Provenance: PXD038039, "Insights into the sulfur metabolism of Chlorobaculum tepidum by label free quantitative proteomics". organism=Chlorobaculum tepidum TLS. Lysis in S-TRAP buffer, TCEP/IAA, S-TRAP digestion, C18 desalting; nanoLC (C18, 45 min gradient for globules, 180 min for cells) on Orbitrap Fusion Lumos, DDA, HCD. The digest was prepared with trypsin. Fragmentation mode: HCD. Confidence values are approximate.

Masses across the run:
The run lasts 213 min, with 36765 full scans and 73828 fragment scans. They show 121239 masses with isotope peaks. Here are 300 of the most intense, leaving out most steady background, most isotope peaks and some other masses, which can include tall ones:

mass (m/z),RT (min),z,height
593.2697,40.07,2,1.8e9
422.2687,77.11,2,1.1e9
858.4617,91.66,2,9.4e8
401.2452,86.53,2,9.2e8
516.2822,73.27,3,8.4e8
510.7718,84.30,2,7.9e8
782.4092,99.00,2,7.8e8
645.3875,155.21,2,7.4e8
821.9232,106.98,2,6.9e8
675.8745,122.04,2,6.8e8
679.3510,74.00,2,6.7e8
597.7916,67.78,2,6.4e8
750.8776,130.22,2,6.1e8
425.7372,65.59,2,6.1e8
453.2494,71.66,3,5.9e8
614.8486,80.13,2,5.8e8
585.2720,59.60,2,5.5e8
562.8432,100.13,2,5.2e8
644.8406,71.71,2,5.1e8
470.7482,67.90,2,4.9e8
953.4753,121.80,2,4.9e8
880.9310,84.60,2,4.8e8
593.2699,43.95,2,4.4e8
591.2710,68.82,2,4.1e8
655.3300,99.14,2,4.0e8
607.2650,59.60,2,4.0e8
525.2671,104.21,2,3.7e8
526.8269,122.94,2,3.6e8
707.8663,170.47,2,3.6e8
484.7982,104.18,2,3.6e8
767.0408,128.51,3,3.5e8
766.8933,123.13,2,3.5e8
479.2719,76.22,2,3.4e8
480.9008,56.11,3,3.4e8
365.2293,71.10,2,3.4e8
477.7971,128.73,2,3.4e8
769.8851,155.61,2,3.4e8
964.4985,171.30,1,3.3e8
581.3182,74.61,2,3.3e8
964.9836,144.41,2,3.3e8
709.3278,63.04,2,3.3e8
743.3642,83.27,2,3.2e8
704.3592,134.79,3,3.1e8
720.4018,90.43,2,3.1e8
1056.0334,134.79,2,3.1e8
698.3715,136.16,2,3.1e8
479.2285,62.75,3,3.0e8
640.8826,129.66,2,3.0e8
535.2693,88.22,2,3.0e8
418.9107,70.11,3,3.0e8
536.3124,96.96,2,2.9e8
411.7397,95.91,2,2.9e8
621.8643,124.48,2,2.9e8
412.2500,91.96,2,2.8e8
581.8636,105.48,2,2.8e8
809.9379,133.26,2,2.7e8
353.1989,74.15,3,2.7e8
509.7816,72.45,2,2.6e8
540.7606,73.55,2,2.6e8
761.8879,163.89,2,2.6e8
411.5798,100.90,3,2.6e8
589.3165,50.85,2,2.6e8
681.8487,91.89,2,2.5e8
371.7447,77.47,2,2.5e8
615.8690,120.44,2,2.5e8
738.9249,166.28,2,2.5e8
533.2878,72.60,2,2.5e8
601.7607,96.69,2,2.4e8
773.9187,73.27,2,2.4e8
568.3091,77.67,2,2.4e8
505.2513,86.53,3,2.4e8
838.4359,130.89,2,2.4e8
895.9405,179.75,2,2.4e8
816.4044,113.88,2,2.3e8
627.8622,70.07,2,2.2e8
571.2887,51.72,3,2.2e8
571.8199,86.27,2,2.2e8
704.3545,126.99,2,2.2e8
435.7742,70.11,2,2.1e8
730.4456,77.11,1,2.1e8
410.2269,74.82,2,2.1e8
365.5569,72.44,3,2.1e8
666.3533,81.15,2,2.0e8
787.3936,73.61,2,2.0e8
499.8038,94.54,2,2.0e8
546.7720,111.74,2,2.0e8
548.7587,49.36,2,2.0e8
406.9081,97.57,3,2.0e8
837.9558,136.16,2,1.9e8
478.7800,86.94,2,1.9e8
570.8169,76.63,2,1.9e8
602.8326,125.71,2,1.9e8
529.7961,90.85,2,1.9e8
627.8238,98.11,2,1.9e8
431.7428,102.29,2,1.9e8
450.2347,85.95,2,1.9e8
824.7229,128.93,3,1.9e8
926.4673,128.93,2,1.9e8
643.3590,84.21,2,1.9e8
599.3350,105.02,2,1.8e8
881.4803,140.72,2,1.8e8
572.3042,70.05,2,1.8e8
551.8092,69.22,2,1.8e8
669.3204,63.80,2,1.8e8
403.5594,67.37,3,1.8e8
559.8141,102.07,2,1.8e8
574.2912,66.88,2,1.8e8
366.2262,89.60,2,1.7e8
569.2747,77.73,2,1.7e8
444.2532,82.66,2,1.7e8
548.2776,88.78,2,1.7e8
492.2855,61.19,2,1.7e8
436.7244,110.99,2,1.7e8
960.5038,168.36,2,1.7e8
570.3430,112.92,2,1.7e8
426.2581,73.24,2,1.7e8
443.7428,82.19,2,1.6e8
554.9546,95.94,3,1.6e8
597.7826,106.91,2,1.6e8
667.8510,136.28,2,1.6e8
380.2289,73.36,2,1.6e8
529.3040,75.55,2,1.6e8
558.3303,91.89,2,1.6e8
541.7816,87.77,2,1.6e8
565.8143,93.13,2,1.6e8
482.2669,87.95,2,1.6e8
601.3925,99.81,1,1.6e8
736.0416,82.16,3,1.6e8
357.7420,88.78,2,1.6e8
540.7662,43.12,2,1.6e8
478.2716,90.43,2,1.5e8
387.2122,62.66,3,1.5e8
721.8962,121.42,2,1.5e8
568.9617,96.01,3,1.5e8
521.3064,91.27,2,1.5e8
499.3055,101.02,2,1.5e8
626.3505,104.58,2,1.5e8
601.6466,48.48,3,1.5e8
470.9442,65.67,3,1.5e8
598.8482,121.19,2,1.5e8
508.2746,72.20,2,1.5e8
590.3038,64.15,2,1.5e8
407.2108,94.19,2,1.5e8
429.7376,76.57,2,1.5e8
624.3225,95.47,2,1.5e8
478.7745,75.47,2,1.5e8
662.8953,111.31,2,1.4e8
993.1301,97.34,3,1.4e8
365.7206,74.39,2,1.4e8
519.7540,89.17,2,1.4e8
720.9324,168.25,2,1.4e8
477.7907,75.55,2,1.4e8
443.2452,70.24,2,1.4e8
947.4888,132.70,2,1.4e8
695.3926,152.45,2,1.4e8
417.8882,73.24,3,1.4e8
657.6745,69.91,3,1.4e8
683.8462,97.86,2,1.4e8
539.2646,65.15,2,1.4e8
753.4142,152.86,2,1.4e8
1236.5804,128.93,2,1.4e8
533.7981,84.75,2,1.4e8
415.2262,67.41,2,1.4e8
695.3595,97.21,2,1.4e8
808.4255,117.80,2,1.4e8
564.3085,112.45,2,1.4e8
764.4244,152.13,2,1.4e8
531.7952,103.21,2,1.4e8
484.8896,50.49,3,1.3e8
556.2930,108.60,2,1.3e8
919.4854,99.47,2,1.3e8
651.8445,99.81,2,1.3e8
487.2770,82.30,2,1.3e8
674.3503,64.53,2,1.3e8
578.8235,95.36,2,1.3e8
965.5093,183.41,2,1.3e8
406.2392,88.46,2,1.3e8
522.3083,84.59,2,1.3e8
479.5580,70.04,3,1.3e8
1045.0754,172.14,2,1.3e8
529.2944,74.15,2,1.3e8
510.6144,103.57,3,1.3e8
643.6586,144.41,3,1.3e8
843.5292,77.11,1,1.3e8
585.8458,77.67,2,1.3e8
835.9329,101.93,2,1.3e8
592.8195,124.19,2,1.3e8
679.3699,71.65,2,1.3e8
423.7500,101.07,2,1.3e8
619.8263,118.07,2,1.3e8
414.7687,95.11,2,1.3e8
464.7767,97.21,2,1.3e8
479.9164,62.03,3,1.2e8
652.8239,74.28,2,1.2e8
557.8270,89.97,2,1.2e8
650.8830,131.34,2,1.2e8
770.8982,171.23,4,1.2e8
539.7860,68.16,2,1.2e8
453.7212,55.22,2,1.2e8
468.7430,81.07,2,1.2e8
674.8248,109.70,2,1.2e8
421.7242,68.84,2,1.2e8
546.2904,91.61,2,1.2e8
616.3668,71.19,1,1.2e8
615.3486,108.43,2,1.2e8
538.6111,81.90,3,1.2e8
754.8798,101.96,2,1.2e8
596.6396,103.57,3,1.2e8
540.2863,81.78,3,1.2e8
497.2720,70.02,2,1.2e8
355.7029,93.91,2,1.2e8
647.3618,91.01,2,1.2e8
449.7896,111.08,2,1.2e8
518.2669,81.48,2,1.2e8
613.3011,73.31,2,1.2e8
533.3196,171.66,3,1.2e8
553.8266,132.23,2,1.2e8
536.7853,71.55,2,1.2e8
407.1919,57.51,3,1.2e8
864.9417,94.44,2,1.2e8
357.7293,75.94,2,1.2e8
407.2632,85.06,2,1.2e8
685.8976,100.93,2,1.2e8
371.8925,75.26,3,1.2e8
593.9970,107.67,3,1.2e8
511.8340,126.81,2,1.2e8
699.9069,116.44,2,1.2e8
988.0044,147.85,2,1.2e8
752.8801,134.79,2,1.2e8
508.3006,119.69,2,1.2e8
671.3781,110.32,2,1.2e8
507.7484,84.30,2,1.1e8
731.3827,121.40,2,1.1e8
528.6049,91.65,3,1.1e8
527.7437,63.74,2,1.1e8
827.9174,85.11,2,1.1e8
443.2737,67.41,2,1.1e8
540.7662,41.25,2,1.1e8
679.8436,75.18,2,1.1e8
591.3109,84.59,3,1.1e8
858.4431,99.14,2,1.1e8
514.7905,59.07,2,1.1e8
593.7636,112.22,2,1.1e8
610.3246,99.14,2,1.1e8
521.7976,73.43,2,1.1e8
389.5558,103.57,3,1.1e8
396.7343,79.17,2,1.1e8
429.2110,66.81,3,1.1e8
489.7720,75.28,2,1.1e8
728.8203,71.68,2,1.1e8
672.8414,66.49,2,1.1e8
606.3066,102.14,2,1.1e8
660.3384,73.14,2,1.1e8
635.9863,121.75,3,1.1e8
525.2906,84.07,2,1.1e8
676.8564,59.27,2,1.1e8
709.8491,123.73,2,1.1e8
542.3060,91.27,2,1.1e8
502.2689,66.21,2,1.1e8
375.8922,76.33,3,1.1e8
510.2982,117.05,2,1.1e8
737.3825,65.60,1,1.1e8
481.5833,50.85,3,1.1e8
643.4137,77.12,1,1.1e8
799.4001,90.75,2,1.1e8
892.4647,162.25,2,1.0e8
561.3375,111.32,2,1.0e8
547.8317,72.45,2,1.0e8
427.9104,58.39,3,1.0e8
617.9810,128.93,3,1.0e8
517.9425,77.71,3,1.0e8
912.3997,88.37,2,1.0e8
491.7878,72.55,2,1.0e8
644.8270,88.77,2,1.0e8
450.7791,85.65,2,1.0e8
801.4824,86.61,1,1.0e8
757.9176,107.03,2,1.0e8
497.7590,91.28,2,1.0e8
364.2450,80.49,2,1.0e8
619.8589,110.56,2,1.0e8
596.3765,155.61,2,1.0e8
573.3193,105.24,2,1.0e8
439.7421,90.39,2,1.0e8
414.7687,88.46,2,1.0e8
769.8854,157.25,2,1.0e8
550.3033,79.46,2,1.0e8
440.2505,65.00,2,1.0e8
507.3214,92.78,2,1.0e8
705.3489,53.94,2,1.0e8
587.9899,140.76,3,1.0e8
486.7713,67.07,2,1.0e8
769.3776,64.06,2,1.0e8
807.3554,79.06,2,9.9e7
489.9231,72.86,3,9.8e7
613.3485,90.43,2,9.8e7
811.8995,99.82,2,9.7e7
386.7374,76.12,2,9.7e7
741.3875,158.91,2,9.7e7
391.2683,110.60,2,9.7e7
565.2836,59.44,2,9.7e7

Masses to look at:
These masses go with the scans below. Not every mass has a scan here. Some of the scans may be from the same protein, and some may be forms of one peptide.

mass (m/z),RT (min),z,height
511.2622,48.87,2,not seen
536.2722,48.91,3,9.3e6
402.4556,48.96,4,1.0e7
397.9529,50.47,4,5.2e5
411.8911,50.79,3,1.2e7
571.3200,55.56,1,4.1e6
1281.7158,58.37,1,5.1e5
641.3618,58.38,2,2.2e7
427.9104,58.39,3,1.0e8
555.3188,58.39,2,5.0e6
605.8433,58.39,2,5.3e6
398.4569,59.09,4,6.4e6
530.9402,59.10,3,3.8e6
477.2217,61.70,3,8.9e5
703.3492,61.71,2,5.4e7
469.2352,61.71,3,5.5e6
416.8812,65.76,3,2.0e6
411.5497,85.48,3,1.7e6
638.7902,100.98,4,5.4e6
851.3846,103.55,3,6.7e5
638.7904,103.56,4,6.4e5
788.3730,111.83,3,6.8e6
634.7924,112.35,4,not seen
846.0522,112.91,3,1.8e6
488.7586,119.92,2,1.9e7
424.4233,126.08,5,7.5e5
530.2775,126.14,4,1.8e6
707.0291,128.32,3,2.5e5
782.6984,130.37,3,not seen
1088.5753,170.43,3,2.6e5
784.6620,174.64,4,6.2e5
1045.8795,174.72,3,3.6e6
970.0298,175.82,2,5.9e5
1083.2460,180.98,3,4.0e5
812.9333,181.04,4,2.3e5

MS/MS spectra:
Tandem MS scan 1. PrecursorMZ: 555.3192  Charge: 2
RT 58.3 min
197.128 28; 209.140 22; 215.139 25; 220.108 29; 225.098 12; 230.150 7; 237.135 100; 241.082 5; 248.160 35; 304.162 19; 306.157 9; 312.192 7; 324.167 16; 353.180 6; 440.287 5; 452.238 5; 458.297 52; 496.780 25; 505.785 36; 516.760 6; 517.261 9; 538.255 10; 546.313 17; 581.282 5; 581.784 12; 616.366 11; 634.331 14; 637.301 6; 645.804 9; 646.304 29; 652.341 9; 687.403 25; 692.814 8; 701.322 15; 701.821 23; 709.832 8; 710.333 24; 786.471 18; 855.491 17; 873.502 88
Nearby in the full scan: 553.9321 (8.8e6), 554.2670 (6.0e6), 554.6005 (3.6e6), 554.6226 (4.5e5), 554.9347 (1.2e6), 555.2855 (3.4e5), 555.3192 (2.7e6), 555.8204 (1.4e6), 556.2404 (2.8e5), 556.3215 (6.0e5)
Fragment matches: 197.128 int(IT-H2O) | 209.140 a2 | 215.139 int(IT) | 225.098 int(HS) | 230.150 y2-H2O | 237.135 b2 | 248.160 y2 | 306.157 b3-H2O | 312.192 int(TPI) | 324.167 b3 | 440.287 y4-H2O | 458.297 y4 | 496.780 y10-H2O++ | 505.785 y10++ | 546.313 precursor-H2O++ | 616.366 y6 | 634.331 b7-H2O | 652.341 b7 | 687.403 y7 | 786.471 y8 | 855.491 y9-H2O | 873.502 y9
Possible sequences: {"VHSVAGTPITK": 0.99}

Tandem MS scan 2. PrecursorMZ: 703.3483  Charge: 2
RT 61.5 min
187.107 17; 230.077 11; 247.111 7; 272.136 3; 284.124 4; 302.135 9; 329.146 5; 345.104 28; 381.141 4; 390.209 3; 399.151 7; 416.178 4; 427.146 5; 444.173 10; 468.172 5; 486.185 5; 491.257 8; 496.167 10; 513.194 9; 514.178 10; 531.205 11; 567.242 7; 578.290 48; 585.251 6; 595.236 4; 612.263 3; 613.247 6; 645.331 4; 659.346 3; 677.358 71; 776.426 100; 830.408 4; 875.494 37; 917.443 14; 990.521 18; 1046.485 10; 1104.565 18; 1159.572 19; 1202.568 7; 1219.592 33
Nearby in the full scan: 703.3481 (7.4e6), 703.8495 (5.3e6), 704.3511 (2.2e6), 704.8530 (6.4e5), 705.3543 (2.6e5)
Fragment matches: 187.107 b2 | 230.077 int(DN) | 272.136 y2-NH3 | 284.124 b3-H2O | 302.135 b3 | 329.146 int(VDN) | 345.104 int(DND) | 390.209 y3 | 399.151 b4-NH3 | 416.178 b4 | 444.173 int(VDND) | 491.257 y4 | 513.194 b5-H2O | 514.178 b5-NH3 | 531.205 b5 | 578.290 y5 | 612.263 b6-H2O | 613.247 b6-NH3 | 659.346 y6-H2O | 677.358 y6 | 776.426 y7 | 875.494 y8 | 990.521 y9 | 1104.565 y10 | 1202.568 y11-NH3 | 1219.592 y11
Possible sequences: {"SVDNDVVVSTTNR": 0.99}
Likely interfering peptide: VM[Oxidation]LESNAAEQAAR/2 at m/z 703.34, with 247.111 b2 | 645.331 y6 | 830.408 y8 | 917.443 y9 | 1046.485 y10 | 1159.572 y11

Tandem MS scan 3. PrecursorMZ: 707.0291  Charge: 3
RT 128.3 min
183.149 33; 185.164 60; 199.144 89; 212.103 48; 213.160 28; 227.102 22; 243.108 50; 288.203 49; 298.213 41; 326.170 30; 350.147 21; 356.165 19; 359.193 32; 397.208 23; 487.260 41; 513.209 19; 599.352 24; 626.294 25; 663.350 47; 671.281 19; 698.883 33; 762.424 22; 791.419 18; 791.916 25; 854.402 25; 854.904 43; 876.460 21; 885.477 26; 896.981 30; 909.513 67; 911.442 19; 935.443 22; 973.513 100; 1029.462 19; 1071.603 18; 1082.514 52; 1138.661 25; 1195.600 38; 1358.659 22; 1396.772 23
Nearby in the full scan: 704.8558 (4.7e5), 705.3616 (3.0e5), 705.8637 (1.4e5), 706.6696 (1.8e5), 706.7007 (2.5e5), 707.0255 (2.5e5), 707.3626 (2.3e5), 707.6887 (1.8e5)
Fragment matches: 199.144 b2 | 298.213 b3 | 326.170 int(LPD) | 350.147 int(PDH) | 513.209 int(PDHY) | 626.294 int(PDHYI) | 854.402 y14++ | 854.904 y14++ isotope | 935.443 y8 | 1082.514 y9 | 1195.600 y10 | 1358.659 y11
Possible sequences: {"VVVLPDHYIFTANEHAHR as its M+1 isotope": 0.90}

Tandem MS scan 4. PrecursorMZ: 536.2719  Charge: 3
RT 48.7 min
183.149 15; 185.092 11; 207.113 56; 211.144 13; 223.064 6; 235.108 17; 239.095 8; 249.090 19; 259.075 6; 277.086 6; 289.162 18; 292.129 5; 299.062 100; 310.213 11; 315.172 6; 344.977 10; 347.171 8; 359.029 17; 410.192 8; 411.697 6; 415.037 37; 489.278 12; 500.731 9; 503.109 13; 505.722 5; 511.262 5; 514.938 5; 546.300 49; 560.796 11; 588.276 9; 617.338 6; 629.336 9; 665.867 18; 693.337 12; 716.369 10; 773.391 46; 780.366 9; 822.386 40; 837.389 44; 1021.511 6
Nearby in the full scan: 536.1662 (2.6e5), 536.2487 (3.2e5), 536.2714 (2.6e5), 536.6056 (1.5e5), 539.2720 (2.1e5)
Fragment matches: 249.090 a2 | 259.075 b2-H2O | 277.086 b2 | 289.162 y2 | 310.213 int(PIV) | 411.697 y7++ | 511.262 y9++ | 514.938 precursor-CH4SO+++ | 560.796 y10++ | 588.276 y5 | 617.338 y11++ | 665.867 y12++ | 822.386 y7 | 1021.511 y9
Possible sequences: {"M[Oxidation]EPIVAKPHSPDNR": 0.99}

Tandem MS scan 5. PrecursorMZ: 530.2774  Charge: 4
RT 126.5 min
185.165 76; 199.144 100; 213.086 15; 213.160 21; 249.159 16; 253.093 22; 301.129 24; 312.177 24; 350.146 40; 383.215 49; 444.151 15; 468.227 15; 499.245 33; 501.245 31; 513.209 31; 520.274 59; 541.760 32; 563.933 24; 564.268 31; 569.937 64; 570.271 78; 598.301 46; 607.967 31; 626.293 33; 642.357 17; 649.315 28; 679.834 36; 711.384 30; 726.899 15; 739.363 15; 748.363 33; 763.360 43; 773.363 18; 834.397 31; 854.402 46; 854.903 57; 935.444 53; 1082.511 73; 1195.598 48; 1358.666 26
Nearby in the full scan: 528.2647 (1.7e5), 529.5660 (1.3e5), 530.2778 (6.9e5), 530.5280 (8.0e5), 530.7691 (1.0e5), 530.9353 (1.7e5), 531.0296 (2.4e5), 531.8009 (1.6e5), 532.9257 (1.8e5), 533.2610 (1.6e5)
Fragment matches: 185.165 int(VL-CO) | 199.144 b2 | 213.086 int(PD) | 213.160 int(VL) | 253.093 int(DH) | 301.129 int(HY) | 312.177 y2 | 350.146 int(PDH) | 383.215 y3 | 468.227 y8++ | 499.245 y12+++ | 513.209 int(PDHY) | 520.274 y4 | 541.760 y9++ | 569.937 y14+++ | 570.271 y14+++ isotope | 598.301 y10++ | 626.293 int(PDHYI) | 649.315 y5 | 679.834 y11++ | 739.363 y12-H2O++ | 748.363 y12++ | 763.360 y6 | 773.363 int(PDHYIF) | 834.397 y7 | 854.402 y14++ | 854.903 y14++ isotope | 935.444 y8 | 1082.511 y9 | 1195.598 y10 | 1358.666 y11
Possible sequences: {"VVVLPDHYIFTANEHAHR": 0.99}

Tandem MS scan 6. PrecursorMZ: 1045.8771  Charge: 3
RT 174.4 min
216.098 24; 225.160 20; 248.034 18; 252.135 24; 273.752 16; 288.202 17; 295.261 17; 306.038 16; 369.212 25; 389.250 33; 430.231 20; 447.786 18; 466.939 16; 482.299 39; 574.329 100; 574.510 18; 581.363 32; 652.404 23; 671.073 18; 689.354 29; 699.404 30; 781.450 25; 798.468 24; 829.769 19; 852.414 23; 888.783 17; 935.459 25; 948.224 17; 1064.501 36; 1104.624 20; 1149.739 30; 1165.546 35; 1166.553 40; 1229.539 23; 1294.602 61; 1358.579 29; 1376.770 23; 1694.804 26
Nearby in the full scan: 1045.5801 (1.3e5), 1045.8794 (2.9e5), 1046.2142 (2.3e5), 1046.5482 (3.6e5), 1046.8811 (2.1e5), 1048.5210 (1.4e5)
Fragment matches: 288.202 y2 | 369.212 int(VPAT) | 389.250 y3 | 430.231 int(TTNI) | 482.299 int(PATVL) | 574.329 y5 | 581.363 int(PATVLV) | 689.354 y6 | 699.404 b7 | 781.450 b8-NH3 | 798.468 b8 | 852.414 y7 | 935.459 y8-CH4SO | 1064.501 y9-CH4SO | 1165.546 y10-CH4SO | 1166.553 y10-CH4SO isotope | 1229.539 y10 | 1358.579 y11
Possible sequences: {"VAVTTNIVPATVLVASQLETEM[Oxidation]YDGQTLR": 0.90}

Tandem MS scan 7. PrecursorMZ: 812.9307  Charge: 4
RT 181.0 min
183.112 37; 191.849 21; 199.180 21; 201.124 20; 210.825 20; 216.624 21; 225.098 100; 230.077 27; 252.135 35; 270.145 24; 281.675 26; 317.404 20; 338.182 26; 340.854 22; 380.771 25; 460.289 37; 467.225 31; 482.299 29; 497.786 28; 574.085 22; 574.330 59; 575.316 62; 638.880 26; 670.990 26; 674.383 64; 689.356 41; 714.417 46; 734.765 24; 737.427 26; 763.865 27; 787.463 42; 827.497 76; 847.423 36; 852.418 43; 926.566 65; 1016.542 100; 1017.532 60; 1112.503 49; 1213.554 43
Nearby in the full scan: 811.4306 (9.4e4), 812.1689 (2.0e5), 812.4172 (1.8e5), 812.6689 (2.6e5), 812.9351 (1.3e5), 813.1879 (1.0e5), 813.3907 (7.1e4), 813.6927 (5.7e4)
Relative to scan 6, this peptide measures about 113.08 Da heavier. Recurring here: scan 6's y5, y6 and y7.
Fragment matches: 252.135 int(PAT-H2O) | 270.145 int(PAT) | 482.299 b5-NH3 | 574.330 y5 | 638.880 b13-H2O++ | 689.356 y6 | 714.417 b7 | 827.497 b8 | 852.418 y7 | 926.566 b9 | 1112.503 y9 | 1213.554 y10
Possible sequences: {"KVAVTTNIVPATVLVASQ[Deamidated]LETEMYDGQTLR": 0.75, "KVAVTTNIVPATVLVASQLETEMYDGQTLR as its M+1 isotope": 0.15}

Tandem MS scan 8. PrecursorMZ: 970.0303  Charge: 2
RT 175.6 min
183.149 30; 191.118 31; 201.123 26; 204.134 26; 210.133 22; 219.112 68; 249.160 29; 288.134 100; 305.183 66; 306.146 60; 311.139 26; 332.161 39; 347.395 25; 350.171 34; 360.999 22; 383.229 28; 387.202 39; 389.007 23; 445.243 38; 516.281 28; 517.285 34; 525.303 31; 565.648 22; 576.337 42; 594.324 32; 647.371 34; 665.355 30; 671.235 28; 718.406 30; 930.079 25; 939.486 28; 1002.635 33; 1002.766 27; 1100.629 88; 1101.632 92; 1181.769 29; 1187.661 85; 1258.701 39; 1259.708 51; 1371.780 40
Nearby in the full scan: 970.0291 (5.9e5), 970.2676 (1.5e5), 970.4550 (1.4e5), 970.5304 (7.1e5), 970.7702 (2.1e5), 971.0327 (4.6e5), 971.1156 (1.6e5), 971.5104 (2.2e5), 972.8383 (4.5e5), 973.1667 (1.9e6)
Fragment matches: 191.118 a2 | 204.134 y2 | 219.112 b2 | 288.134 b3-H2O | 305.183 y3 | 306.146 b3 | 332.161 int(SVY-H2O) | 350.171 int(SVY) | 383.229 int(PLTA) | 387.202 b4-H2O | 525.303 int(PLTAAA) | 576.337 y6 | 647.371 y7 | 718.406 y8 | 1100.629 y12 | 1101.632 y12 isotope | 1187.661 y13 | 1258.701 y14 | 1259.708 y14 isotope | 1371.780 y15
Possible sequences: {"FASVYLASPLTAAASAITGK": 0.99}

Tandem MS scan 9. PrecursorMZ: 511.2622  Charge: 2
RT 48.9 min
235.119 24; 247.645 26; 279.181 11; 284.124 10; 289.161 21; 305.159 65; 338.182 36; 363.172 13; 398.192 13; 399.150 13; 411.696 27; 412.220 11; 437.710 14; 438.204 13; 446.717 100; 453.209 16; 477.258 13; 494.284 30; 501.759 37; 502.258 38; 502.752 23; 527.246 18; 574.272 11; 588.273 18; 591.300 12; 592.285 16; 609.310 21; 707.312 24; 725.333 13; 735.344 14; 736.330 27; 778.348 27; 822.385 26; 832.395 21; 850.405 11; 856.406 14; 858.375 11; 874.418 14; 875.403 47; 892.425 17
Compared with scan 4, this peptide measures about 585.28 Da lighter. Shared peaks include that scan's y2, y5, y7 and y7++.
Fragment matches: 279.181 b3-H2O | 289.161 y2 | 363.172 y6++ | 411.696 y7++ | 502.258 precursor-H2O++ | 502.752 precursor-NH3++ | 588.273 y5 | 725.333 y6 | 822.385 y7
Possible sequences: {"AKPHSPDNR": 0.98}

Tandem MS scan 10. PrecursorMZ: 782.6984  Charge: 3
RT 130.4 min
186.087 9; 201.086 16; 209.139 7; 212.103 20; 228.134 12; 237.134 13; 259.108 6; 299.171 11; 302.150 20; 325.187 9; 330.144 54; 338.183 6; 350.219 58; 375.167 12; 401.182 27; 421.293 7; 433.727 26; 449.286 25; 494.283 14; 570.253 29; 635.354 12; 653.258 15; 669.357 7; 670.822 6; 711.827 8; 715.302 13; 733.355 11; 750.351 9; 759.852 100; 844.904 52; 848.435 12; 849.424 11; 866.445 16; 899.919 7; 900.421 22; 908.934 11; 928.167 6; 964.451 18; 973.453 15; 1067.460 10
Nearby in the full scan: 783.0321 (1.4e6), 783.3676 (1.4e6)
Fragment matches: 186.087 int(QG) | 201.086 int(AE) | 212.103 int(PN) | 259.108 b2 | 299.171 int(QGL) | 302.150 a3 | 325.187 int(LPN) | 330.144 b3 | 338.183 y2 | 375.167 int(PNY) | 401.182 b4 | 433.727 y7++ | 494.283 y3 | 653.258 int(PNYYD) | 715.302 b7 | 750.351 y6-NH3 | 759.852 y12++ | 844.904 y14++ | 848.435 y7-H2O | 849.424 y7-NH3 | 866.445 y7 | 900.421 y15-NH3++ | 908.934 y15++ | 964.451 y8-NH3 | 973.453 y16++
Possible sequences: {"[Gln->pyro-Glu]-QFAAEQGLPNYYDVGTDRYR": 0.99}

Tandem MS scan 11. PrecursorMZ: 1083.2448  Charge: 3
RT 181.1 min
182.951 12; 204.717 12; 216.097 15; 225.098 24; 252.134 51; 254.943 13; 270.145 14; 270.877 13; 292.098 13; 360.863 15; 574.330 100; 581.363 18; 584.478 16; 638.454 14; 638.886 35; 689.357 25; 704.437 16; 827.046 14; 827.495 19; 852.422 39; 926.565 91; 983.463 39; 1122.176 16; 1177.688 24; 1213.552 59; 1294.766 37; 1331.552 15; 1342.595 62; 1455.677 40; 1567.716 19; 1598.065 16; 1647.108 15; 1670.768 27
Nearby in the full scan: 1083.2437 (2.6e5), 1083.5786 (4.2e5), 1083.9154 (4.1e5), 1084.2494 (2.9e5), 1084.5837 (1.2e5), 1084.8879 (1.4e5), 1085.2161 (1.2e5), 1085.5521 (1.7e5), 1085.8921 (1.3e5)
Against scan 6, the neutral mass is about 112.10 Da heavier. Recurring here: that scan's y5, y6 and y7.
Fragment matches: 216.097 int(TN) | 252.134 int(PAT-H2O) | 270.145 int(PAT) | 574.330 y5 | 581.363 int(PATVLV) | 638.886 b13-H2O++ | 689.357 y6 | 704.437 b14++ | 827.495 b8 | 852.422 y7 | 926.565 b9 | 983.463 y8 | 1177.688 b12-H2O | 1213.552 y10 | 1294.766 b13 | 1342.595 y11 | 1455.677 y12 | 1670.768 y14
Possible sequences: {"KVAVTTNIVPATVLVASQLETEMYDGQTLR": 0.90}

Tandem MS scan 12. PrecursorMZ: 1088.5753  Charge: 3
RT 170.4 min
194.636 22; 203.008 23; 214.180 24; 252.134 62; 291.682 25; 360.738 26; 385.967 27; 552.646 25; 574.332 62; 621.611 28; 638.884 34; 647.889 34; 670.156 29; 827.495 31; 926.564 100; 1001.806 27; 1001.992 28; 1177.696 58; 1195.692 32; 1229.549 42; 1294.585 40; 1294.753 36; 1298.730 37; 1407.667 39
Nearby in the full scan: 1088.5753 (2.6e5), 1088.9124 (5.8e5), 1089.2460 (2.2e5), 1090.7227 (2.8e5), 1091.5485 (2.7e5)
Compared with scan 11, this peptide measures about 15.99 Da heavier. Recurring here: scan 11's b8, b9, b13 and y5. Moved by the same mass: scan 11's y10 to 1229.549.
Fragment matches: 291.682 b6-H2O++ | 574.332 y5 | 638.884 b13-H2O++ | 647.889 b13++ | 827.495 b8 | 926.564 b9 | 1177.696 b12-H2O | 1195.692 b12 | 1229.549 y10 | 1294.585 y11-CH4SO | 1294.753 b13 | 1407.667 y12-CH4SO
Possible sequences: {"KVAVTTNIVPATVLVASQLETEM[Oxidation]YDGQTLR": 0.60}

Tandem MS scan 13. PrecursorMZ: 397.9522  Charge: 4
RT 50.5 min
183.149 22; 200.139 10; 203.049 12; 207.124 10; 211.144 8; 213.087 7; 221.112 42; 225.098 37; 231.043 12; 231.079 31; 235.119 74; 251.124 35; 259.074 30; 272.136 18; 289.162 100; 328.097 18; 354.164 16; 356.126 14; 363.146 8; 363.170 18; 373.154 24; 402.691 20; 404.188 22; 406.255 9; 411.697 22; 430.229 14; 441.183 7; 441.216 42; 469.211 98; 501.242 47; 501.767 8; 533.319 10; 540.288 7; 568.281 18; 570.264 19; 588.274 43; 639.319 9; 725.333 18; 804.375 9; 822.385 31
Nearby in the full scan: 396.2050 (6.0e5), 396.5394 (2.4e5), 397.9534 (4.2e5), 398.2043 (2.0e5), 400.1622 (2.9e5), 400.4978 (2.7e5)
Relative to scan 4, this peptide measures about 18.01 Da lighter. The peaks in common include scan 4's y2, y5, y7 and y7++. Moved by the same mass: that scan's b2 to 259.074.
Fragment matches: 183.149 int(PI-CO) | 200.139 int(AK) | 207.124 int(PH-CO) | 211.144 int(PI) | 213.087 int(PD) | 225.098 int(HS) | 231.079 a2 | 235.119 int(PH) | 251.124 y4++ | 259.074 b2 | 272.136 y2-NH3 | 289.162 y2 | 354.164 y6-H2O++ | 356.126 b3 | 363.170 y6++ | 402.691 y7-H2O++ | 404.188 y3 | 411.697 y7++ | 441.216 a4 | 469.211 b4 | 501.242 y4 | 540.288 a5 | 568.281 b5 | 570.264 y5-H2O | 588.274 y5 | 639.319 b6 | 725.333 y6 | 804.375 y7-H2O | 822.385 y7
Possible sequences: {"M[Oxidation]E[Dehydrated]PIVAKPHSPDNR": 0.90}

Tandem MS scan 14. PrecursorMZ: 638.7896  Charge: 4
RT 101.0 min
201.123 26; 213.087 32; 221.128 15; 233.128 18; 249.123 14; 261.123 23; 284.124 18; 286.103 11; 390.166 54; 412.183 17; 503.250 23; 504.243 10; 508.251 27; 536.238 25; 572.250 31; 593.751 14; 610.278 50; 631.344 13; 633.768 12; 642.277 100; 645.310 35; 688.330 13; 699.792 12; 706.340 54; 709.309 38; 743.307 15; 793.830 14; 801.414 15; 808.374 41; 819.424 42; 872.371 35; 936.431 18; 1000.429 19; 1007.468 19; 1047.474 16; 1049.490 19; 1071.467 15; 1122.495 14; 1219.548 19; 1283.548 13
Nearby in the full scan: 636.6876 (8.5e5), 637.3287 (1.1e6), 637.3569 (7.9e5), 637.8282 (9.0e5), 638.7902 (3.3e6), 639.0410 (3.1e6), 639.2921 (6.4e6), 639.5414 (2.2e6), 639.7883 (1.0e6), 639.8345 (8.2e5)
Fragment matches: 213.087 int(DP) | 221.128 int(FT-CO) | 233.128 int(PY-CO) | 249.123 int(FT) | 261.123 int(PY) | 284.124 int(PDA) | 390.166 int(PYE) | 412.183 int(PDAQ) | 503.250 int(PYEI) | 508.251 y4-CH4SO | 536.238 y8++ | 572.250 y4 | 593.751 y9++ | 610.278 y10-CH4SO++ | 633.768 y10-NH3++ | 642.277 y10++ | 645.310 y5-CH4SO | 688.330 b6-H2O | 699.792 y11++ | 706.340 b6 | 709.309 y5 | 743.307 y12++ | 793.830 y13++ | 801.414 b7-H2O | 808.374 y6-CH4SO | 819.424 b7 | 872.371 y6 | 936.431 y7-CH4SO | 1000.429 y7 | 1007.468 y8-CH4SO | 1071.467 y8 | 1122.495 y9-CH4SO | 1219.548 y10-CH4SO | 1283.548 y10
Possible sequences: {"TSKPYEIFTSDPDAQYHSM[Oxidation]YR": 0.99}

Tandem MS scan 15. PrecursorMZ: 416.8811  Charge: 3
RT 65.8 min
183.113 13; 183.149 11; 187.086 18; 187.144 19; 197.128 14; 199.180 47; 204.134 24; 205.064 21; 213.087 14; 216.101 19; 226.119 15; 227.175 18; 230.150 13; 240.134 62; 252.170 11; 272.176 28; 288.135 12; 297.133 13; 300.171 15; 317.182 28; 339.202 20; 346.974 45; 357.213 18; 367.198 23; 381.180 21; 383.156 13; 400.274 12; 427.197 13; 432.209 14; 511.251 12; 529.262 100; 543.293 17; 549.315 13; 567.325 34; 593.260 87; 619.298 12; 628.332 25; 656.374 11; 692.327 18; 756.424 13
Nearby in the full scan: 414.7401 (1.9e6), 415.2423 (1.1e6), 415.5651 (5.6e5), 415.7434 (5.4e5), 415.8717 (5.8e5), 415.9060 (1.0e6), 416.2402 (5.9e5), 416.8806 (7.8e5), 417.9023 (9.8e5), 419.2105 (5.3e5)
Fragment matches: 230.150 y2-CH4SO | 272.176 a2 | 297.133 y5++ | 300.171 b2 | 317.182 y3-CH4SO | 339.202 int(EKV-H2O) | 357.213 int(EKV) | 381.180 y3 | 432.209 y4-CH4SO | 529.262 y5-CH4SO | 543.293 int(WEKV) | 593.260 y5 | 628.332 y6-CH4SO | 656.374 b5 | 692.327 y6 | 756.424 y7-CH4SO
Possible sequences: {"LWEKVPDSM[Oxidation]K": 0.90}

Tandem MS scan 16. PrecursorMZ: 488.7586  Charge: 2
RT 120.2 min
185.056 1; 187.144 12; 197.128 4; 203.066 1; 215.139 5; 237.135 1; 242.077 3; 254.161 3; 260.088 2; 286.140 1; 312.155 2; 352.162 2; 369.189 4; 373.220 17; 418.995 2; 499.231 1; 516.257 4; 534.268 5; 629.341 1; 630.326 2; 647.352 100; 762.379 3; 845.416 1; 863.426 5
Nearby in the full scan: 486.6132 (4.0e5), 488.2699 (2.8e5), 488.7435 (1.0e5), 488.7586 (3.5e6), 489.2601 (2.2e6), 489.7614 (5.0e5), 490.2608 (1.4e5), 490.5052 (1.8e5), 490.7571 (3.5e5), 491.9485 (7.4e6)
Fragment matches: 187.144 a2 | 197.128 b2-H2O | 215.139 b2 | 254.161 int(PR) | 312.155 b3-H2O | 369.189 int(DPR) | 516.257 int(PRDF) | 629.341 y5-H2O | 630.326 y5-NH3 | 647.352 y5 | 762.379 y6 | 845.416 b7 | 863.426 y7
Possible sequences: {"LTDPRDFL": 0.99}

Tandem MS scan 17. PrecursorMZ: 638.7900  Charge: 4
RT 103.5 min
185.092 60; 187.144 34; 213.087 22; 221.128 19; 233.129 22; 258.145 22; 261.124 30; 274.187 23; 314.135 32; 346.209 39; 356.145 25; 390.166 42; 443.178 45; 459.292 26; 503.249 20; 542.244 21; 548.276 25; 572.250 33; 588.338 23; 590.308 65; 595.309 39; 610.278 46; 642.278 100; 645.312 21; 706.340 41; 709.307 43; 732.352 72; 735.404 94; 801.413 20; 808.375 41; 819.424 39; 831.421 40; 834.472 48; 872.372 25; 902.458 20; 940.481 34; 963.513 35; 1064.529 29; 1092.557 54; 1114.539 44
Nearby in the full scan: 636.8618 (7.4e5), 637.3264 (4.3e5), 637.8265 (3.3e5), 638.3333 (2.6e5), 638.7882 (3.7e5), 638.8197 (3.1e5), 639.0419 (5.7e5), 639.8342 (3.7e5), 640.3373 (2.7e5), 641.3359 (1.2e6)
Same precursor as scan 14, but 3 min later. Recurring here: scan 14's b6, b7, y4, y5, y6 and y10++.
Fragment matches: 390.166 int(PYE) | 503.249 int(PYEI) | 572.250 y4 | 610.278 y10-CH4SO++ | 642.278 y10++ | 645.312 y5-CH4SO | 706.340 b6 | 709.307 y5 | 801.413 b7-H2O | 808.375 y6-CH4SO | 819.424 b7 | 872.372 y6
Possible sequences: {"TSKPYEIFTSDPDAQYHSM[Oxidation]YR": 0.90}
Likely interfering peptide: SPEEVFEIAQK/2 at m/z 638.82, with 185.092 b2 | 314.135 b3 | 346.209 y3 | 443.178 b4 | 459.292 y4 | 542.244 b5 | 588.338 y5 | 735.404 y6 | 834.472 y7 | 963.513 y8 | 1092.557 y9

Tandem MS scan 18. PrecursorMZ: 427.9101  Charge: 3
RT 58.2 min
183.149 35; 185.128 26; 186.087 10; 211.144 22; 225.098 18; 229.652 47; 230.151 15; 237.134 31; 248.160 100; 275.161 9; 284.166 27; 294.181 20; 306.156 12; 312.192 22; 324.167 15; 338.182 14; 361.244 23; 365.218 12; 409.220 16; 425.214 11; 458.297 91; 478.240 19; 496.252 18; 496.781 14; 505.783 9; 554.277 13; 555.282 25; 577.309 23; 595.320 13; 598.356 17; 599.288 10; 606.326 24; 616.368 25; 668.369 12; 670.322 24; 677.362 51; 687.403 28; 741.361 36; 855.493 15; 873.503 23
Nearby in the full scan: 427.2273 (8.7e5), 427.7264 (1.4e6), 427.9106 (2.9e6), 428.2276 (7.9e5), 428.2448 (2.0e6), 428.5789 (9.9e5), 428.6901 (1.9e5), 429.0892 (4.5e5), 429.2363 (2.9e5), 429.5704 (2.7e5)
Compared with scan 1, this peptide measures about 172.08 Da heavier. The two peak together, so the shorter may have broken off the longer in the ion source. Recurring here: that scan's y2, y4, y6, y7, y9 and y10++. Moved by the same mass: scan 1's b2 to 409.220 (b4 here), b3 to 496.252 (b5 here).
Fragment matches: 183.149 int(PI-CO) | 211.144 int(PI) | 225.098 int(HS) | 229.652 y4++ | 230.151 y2-H2O | 237.134 int(VH) | 248.160 y2 | 306.156 int(VHS-H2O) | 312.192 int(TPI) | 324.167 int(VHS) | 338.182 int(TVH) | 361.244 y3 | 409.220 b4 | 425.214 int(TVHS) | 458.297 y4 | 478.240 b5-H2O | 496.252 b5 | 496.781 y10-H2O++ | 505.783 y10++ | 577.309 b6-H2O | 595.320 b6 | 598.356 y6-H2O | 616.368 y6 | 687.403 y7 | 855.493 y9-H2O | 873.503 y9
Possible sequences: {"ATVHSVAGTPITK": 0.99}
Likely interfering peptide: IAASM[Oxidation]AFK/2 at m/z 427.73, with 185.128 b2 | 294.181 y2 | 365.218 y3 | 599.288 y5 | 670.322 y6 | 741.361 y7

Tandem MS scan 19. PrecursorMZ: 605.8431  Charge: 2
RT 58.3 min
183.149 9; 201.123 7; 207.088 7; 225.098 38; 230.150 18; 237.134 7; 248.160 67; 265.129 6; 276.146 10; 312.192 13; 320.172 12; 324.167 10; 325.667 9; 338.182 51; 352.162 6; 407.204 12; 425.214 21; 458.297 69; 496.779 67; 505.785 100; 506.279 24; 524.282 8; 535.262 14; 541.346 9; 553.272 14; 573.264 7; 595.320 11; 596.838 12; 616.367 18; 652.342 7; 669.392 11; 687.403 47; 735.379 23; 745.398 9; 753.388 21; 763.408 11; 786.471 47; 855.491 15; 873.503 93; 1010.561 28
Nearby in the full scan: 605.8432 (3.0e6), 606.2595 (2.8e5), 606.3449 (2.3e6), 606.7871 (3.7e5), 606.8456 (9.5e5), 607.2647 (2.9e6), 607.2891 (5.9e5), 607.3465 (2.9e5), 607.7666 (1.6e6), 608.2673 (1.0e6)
Against scan 18, this peptide measures about 71.04 Da lighter. The two peak together, so the shorter may have broken off the longer in the ion source. Shared peaks include that scan's y2, y4, y6, y7, y9 and y10++. Shifted by that mass: scan 18's b4 to 338.182 (b3 here), b5 to 425.214 (b4 here), b6 to 524.282 (b5 here).
Fragment matches: 201.123 b2 | 207.088 int(HS-H2O) | 225.098 int(HS) | 230.150 y2-H2O | 237.134 int(VH) | 248.160 y2 | 312.192 int(TPI) | 320.172 b3-H2O | 324.167 int(VHS) | 338.182 b3 | 407.204 b4-H2O | 425.214 b4 | 458.297 y4 | 496.779 y10-H2O++ | 505.785 y10++ | 524.282 b5 | 595.320 b6 | 596.838 precursor-H2O++ | 616.367 y6 | 652.342 b7 | 669.392 y7-H2O | 687.403 y7 | 735.379 b8-H2O | 753.388 b8 | 786.471 y8 | 855.491 y9-H2O | 873.503 y9 | 1010.561 y10
Possible sequences: {"TVHSVAGTPITK": 0.99}

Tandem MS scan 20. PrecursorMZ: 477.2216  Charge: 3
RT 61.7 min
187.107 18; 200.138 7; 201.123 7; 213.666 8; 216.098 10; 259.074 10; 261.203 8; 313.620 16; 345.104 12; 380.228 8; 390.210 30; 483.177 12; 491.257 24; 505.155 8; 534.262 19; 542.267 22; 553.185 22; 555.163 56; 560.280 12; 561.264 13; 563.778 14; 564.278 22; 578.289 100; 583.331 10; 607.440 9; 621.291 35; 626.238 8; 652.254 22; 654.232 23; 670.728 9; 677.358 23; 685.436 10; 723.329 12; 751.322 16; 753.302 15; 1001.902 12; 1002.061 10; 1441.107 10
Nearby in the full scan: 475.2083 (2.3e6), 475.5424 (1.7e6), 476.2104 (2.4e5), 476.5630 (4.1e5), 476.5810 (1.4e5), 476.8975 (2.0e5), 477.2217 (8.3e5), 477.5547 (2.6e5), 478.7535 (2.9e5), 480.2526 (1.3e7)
Relative to scan 2, the neutral mass is about 23.96 Da heavier. Recurring here: that scan's b2, y3, y4, y5 and y6. Shifted by that mass: scan 2's b5 to 555.163.
Fragment matches: 187.107 b2 | 216.098 int(TN) | 390.210 y3 | 491.257 y4 | 555.163 b5 | 560.280 y5-H2O | 561.264 y5-NH3 | 578.289 y5 | 626.238 a6 | 654.232 b6 | 677.358 y6 | 753.302 b7
Possible sequences: {"SVDNDVVVSTTNR + an aluminium ion in place of three protons (+23.958 Da) (site open)": 0.90}

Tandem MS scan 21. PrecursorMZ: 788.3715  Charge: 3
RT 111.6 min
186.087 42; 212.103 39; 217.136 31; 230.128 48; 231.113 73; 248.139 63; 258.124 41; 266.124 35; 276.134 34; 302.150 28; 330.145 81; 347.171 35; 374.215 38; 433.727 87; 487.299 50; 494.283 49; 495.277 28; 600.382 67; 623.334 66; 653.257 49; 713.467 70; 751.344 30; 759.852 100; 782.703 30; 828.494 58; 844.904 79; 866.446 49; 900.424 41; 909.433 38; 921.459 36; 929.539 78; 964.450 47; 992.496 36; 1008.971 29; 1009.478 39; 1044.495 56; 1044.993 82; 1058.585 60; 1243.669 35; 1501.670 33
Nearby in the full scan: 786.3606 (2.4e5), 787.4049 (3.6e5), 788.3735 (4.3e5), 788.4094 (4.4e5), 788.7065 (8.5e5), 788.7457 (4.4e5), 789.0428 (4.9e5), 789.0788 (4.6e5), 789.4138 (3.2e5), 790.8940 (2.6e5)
Relative to scan 10, the neutral mass is about 17.02 Da heavier. Shared peaks include that scan's y3, y7, y7++, y12++ and y14++. Moved by the same mass: that scan's b2 to 276.134, b3 to 347.171.
Fragment matches: 186.087 int(QG) | 212.103 int(PN) | 248.139 a2 | 258.124 b2-H2O | 276.134 b2 | 330.145 b3-NH3 | 347.171 b3 | 433.727 y7++ | 494.283 y3 | 653.257 int(PNYYD) | 751.344 y12-NH3++ | 759.852 y12++ | 782.703 precursor-NH3+++ | 844.904 y14++ | 866.446 y7 | 900.424 y15-NH3++ | 964.450 y8-NH3 | 1008.971 y17++ | 1009.478 y17++ isotope | 1044.495 y18++ | 1044.993 y18++ isotope | 1501.670 y12-NH3
Possible sequences: {"QFAAEQGLPNYYDVGTDRYR": 0.90}
Likely interfering peptide: IMIHQPSGGAQGQETDILIQAR/3 at m/z 788.41, with 374.215 y3 | 487.299 y4 | 495.277 b4 | 600.382 y5 | 623.334 b5 | 713.467 y6 | 828.494 y7 | 921.459 b9 | 929.539 y8 | 992.496 b10 | 1058.585 y9 | 1243.669 y11

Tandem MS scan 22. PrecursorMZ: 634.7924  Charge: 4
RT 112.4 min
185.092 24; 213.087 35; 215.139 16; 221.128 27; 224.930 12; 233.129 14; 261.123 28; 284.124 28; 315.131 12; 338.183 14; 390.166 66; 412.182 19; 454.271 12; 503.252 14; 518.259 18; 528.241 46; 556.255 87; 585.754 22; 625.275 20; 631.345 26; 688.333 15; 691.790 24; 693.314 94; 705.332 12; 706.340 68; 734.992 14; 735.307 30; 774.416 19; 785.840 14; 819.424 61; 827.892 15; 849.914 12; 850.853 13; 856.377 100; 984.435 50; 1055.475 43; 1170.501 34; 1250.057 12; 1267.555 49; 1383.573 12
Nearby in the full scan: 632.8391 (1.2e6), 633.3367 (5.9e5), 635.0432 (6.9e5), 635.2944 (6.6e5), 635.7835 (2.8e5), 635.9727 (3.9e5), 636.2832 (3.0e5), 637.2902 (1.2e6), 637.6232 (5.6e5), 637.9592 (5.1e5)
Relative to scan 14, the neutral mass is about 15.99 Da lighter. Shared peaks include scan 14's b6 and b7. Moved by the same mass: that scan's y4 to 556.255, y5 to 693.314, y6 to 856.377, y7 to 984.435, y8 to 1055.475.
Fragment matches: 185.092 int(DP-CO) | 213.087 int(DP) | 233.129 int(PY-CO) | 261.123 int(PY) | 284.124 int(PDA) | 315.131 int(DAQ) | 338.183 y2 | 390.166 int(PYE) | 412.182 int(PDAQ) | 503.252 int(PYEI) | 518.259 int(KPYE) | 528.241 y8++ | 556.255 y4 | 585.754 y9++ | 625.275 y10-H2O++ | 688.333 b6-H2O | 691.790 y11++ | 693.314 y5 | 706.340 b6 | 735.307 y12++ | 785.840 y13++ | 819.424 b7 | 850.853 y14-NH3++ | 856.377 y6 | 984.435 y7 | 1055.475 y8 | 1170.501 y9 | 1267.555 y10
Possible sequences: {"TSKPYEIFTSDPDAQYHSMYR": 0.99}

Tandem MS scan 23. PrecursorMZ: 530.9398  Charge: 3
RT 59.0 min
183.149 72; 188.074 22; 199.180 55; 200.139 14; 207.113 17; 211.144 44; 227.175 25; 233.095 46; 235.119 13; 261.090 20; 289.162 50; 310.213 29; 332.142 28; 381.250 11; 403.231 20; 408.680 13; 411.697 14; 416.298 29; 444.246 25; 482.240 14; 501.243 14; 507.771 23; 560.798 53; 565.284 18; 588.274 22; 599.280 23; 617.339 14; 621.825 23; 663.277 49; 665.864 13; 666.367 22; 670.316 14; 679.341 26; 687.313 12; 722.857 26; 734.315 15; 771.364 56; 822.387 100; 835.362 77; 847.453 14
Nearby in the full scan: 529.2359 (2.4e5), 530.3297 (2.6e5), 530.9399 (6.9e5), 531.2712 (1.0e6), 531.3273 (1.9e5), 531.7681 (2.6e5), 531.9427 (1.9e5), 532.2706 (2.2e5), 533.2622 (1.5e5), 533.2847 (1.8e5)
Against scan 4, this peptide measures about 16.00 Da lighter. Shared peaks include that scan's y2, y5, y7, y7++, y10++, y11++ and y12++. Shifted by that mass: that scan's b2 to 261.090.
Fragment matches: 233.095 a2 | 261.090 b2 | 289.162 y2 | 310.213 int(PIV) | 381.250 int(PIVA) | 411.697 y7++ | 444.246 y12+++ | 501.243 y4 | 560.798 y10++ | 588.274 y5 | 617.339 y11++ | 665.864 y12++ | 822.387 y7
Possible sequences: {"MEPIVAKPHSPDNR": 0.99}

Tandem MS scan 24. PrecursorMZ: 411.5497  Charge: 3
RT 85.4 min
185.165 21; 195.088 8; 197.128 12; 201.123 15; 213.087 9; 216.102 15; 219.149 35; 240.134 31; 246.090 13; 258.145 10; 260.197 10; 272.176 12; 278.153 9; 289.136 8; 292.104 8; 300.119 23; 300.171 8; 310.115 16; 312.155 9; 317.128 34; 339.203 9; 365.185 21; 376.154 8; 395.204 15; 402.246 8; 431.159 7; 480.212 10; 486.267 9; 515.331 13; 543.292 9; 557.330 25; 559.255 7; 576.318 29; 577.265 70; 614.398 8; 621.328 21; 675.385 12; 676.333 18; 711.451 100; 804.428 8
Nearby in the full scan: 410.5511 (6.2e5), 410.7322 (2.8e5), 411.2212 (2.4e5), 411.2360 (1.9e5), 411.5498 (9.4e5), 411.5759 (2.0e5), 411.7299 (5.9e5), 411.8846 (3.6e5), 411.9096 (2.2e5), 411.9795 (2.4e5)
Against scan 15, this peptide measures about 15.99 Da lighter. Shared peaks include scan 15's b2. Moved by the same mass, divided by the ion's charge: that scan's y3 to 365.185, y5 to 577.265, y5++ to 289.136, y6 to 676.333.
Fragment matches: 272.176 a2 | 278.153 y2 | 289.136 y5++ | 300.119 int(PDS) | 300.171 b2 | 312.155 int(VPD) | 365.185 y3 | 431.159 int(PDSM) | 480.212 y4 | 543.292 int(WEKV) | 559.255 y5-H2O | 577.265 y5 | 676.333 y6 | 804.428 y7
Possible sequences: {"LWEKVPDSMK": 0.99}

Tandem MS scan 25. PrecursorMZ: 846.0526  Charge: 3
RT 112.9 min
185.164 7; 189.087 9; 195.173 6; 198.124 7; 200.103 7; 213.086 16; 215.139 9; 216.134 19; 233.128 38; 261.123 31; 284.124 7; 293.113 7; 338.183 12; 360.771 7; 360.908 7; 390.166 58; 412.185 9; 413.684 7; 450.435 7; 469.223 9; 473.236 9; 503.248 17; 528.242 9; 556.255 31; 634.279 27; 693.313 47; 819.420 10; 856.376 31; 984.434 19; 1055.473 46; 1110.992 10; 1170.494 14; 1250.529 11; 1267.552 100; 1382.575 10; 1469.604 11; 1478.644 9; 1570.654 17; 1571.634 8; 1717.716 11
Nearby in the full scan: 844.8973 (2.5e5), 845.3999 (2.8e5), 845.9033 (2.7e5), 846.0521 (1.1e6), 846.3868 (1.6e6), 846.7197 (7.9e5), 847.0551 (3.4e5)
Same neutral mass as scan 22, in a different charge state. The peaks in common include that scan's y4, y5, y6, y7, y8, y8++, y9 and y10.
Fragment matches: 189.087 b2 | 198.124 int(SK-H2O) | 200.103 int(AQ) | 213.086 int(DP) | 216.134 int(SK) | 233.128 int(PY-CO) | 261.123 int(PY) | 284.124 int(PDA) | 293.113 int(YE) | 338.183 y2 | 390.166 int(PYE) | 412.185 int(PDAQ) | 469.223 y3 | 503.248 int(PYEI) | 528.242 y8++ | 556.255 y4 | 634.279 y10++ | 693.313 y5 | 819.420 b7 | 856.376 y6 | 984.434 y7 | 1055.473 y8 | 1170.494 y9 | 1250.529 y10-NH3 | 1267.552 y10 | 1382.575 y11 | 1469.604 y12 | 1570.654 y13 | 1717.716 y14
Possible sequences: {"TSKPYEIFTSDPDAQYHSMYR": 0.99}

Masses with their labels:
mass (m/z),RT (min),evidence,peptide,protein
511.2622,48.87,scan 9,AKPHSPDNR,"3-isopropylmalate dehydratase, large subunit, putative (Q8KER8)"
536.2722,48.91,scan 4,M[Oxidation]EPIVAKPHSPDNR,"3-isopropylmalate dehydratase, large subunit, putative (Q8KER8)"
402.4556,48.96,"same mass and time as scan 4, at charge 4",M[Oxidation]EPIVAKPHSPDNR,"3-isopropylmalate dehydratase, large subunit, putative (Q8KER8)"
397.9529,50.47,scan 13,M[Oxidation]E[Dehydrated]PIVAKPHSPDNR,"3-isopropylmalate dehydratase, large subunit, putative (Q8KER8)"
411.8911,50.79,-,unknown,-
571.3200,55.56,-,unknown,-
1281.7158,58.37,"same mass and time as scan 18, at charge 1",ATVHSVAGTPITK,"3-isopropylmalate dehydratase, large subunit, putative (Q8KER8)"
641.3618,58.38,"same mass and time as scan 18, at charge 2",ATVHSVAGTPITK,"3-isopropylmalate dehydratase, large subunit, putative (Q8KER8)"
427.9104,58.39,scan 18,ATVHSVAGTPITK,"3-isopropylmalate dehydratase, large subunit, putative (Q8KER8)"
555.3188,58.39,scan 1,VHSVAGTPITK,"3-isopropylmalate dehydratase, large subunit, putative (Q8KER8)"
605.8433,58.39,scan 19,TVHSVAGTPITK,"3-isopropylmalate dehydratase, large subunit, putative (Q8KER8)"
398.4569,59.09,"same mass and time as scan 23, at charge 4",MEPIVAKPHSPDNR,"3-isopropylmalate dehydratase, large subunit, putative (Q8KER8)"
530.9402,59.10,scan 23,MEPIVAKPHSPDNR,"3-isopropylmalate dehydratase, large subunit, putative (Q8KER8)"
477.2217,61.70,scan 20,SVDNDVVVSTTNR with an aluminium ion in place of three protons (+23.958 Da); the site is not settled,"3-isopropylmalate dehydratase, large subunit, putative (Q8KER8)"
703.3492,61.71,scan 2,SVDNDVVVSTTNR,"3-isopropylmalate dehydratase, large subunit, putative (Q8KER8)"
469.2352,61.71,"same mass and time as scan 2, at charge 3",SVDNDVVVSTTNR,"3-isopropylmalate dehydratase, large subunit, putative (Q8KER8)"
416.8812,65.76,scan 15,LWEKVPDSM[Oxidation]K,"3-isopropylmalate dehydratase, large subunit, putative (Q8KER8)"
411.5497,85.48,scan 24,LWEKVPDSMK,"3-isopropylmalate dehydratase, large subunit, putative (Q8KER8)"
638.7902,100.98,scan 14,TSKPYEIFTSDPDAQYHSM[Oxidation]YR,"3-isopropylmalate dehydratase, large subunit, putative (Q8KER8)"
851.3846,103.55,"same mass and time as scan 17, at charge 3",TSKPYEIFTSDPDAQYHSM[Oxidation]YR,"3-isopropylmalate dehydratase, large subunit, putative (Q8KER8)"
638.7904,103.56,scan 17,TSKPYEIFTSDPDAQYHSM[Oxidation]YR,"3-isopropylmalate dehydratase, large subunit, putative (Q8KER8)"
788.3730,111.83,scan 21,QFAAEQGLPNYYDVGTDRYR,"3-isopropylmalate dehydratase, large subunit, putative (Q8KER8)"
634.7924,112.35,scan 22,TSKPYEIFTSDPDAQYHSMYR,"3-isopropylmalate dehydratase, large subunit, putative (Q8KER8)"
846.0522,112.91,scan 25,TSKPYEIFTSDPDAQYHSMYR,"3-isopropylmalate dehydratase, large subunit, putative (Q8KER8)"
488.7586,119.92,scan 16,LTDPRDFL,"3-isopropylmalate dehydratase, large subunit, putative (Q8KER8)"
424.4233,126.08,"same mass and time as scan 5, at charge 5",VVVLPDHYIFTANEHAHR,"3-isopropylmalate dehydratase, large subunit, putative (Q8KER8)"
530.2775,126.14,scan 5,VVVLPDHYIFTANEHAHR,"3-isopropylmalate dehydratase, large subunit, putative (Q8KER8)"
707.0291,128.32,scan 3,VVVLPDHYIFTANEHAHR as its M+1 isotope,"3-isopropylmalate dehydratase, large subunit, putative (Q8KER8)"
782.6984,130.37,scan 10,[Gln->pyro-Glu]-QFAAEQGLPNYYDVGTDRYR,"3-isopropylmalate dehydratase, large subunit, putative (Q8KER8)"
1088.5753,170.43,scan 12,KVAVTTNIVPATVLVASQLETEM[Oxidation]YDGQTLR (uncertain),"3-isopropylmalate dehydratase, large subunit, putative (Q8KER8), if the peptide is right"
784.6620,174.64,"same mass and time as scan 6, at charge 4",VAVTTNIVPATVLVASQLETEM[Oxidation]YDGQTLR,"3-isopropylmalate dehydratase, large subunit, putative (Q8KER8)"
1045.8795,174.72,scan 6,VAVTTNIVPATVLVASQLETEM[Oxidation]YDGQTLR,"3-isopropylmalate dehydratase, large subunit, putative (Q8KER8)"
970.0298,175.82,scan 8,FASVYLASPLTAAASAITGK,"3-isopropylmalate dehydratase, large subunit, putative (Q8KER8)"
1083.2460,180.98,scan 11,KVAVTTNIVPATVLVASQLETEMYDGQTLR,"3-isopropylmalate dehydratase, large subunit, putative (Q8KER8)"
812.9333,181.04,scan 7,KVAVTTNIVPATVLVASQ[Deamidated]LETEMYDGQTLR (uncertain),"3-isopropylmalate dehydratase, large subunit, putative (Q8KER8)"

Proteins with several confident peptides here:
- Scans 1, 2, 3, 4, 5, 6, 7, 8, 9, 10, 11, 13, 14, 15, 16, 17, 18, 19, 20, 21, 22, 23, 24 and 25: 14 peptides of 3-isopropylmalate dehydratase, large subunit, putative (CT0614, Q8KER8). These scans cover residues 62-79, 86-105, 158-167, 247-267, 273-299, 324-353, 382-394 and 404-431 of its 431 residues. Scan 12 may belong here too.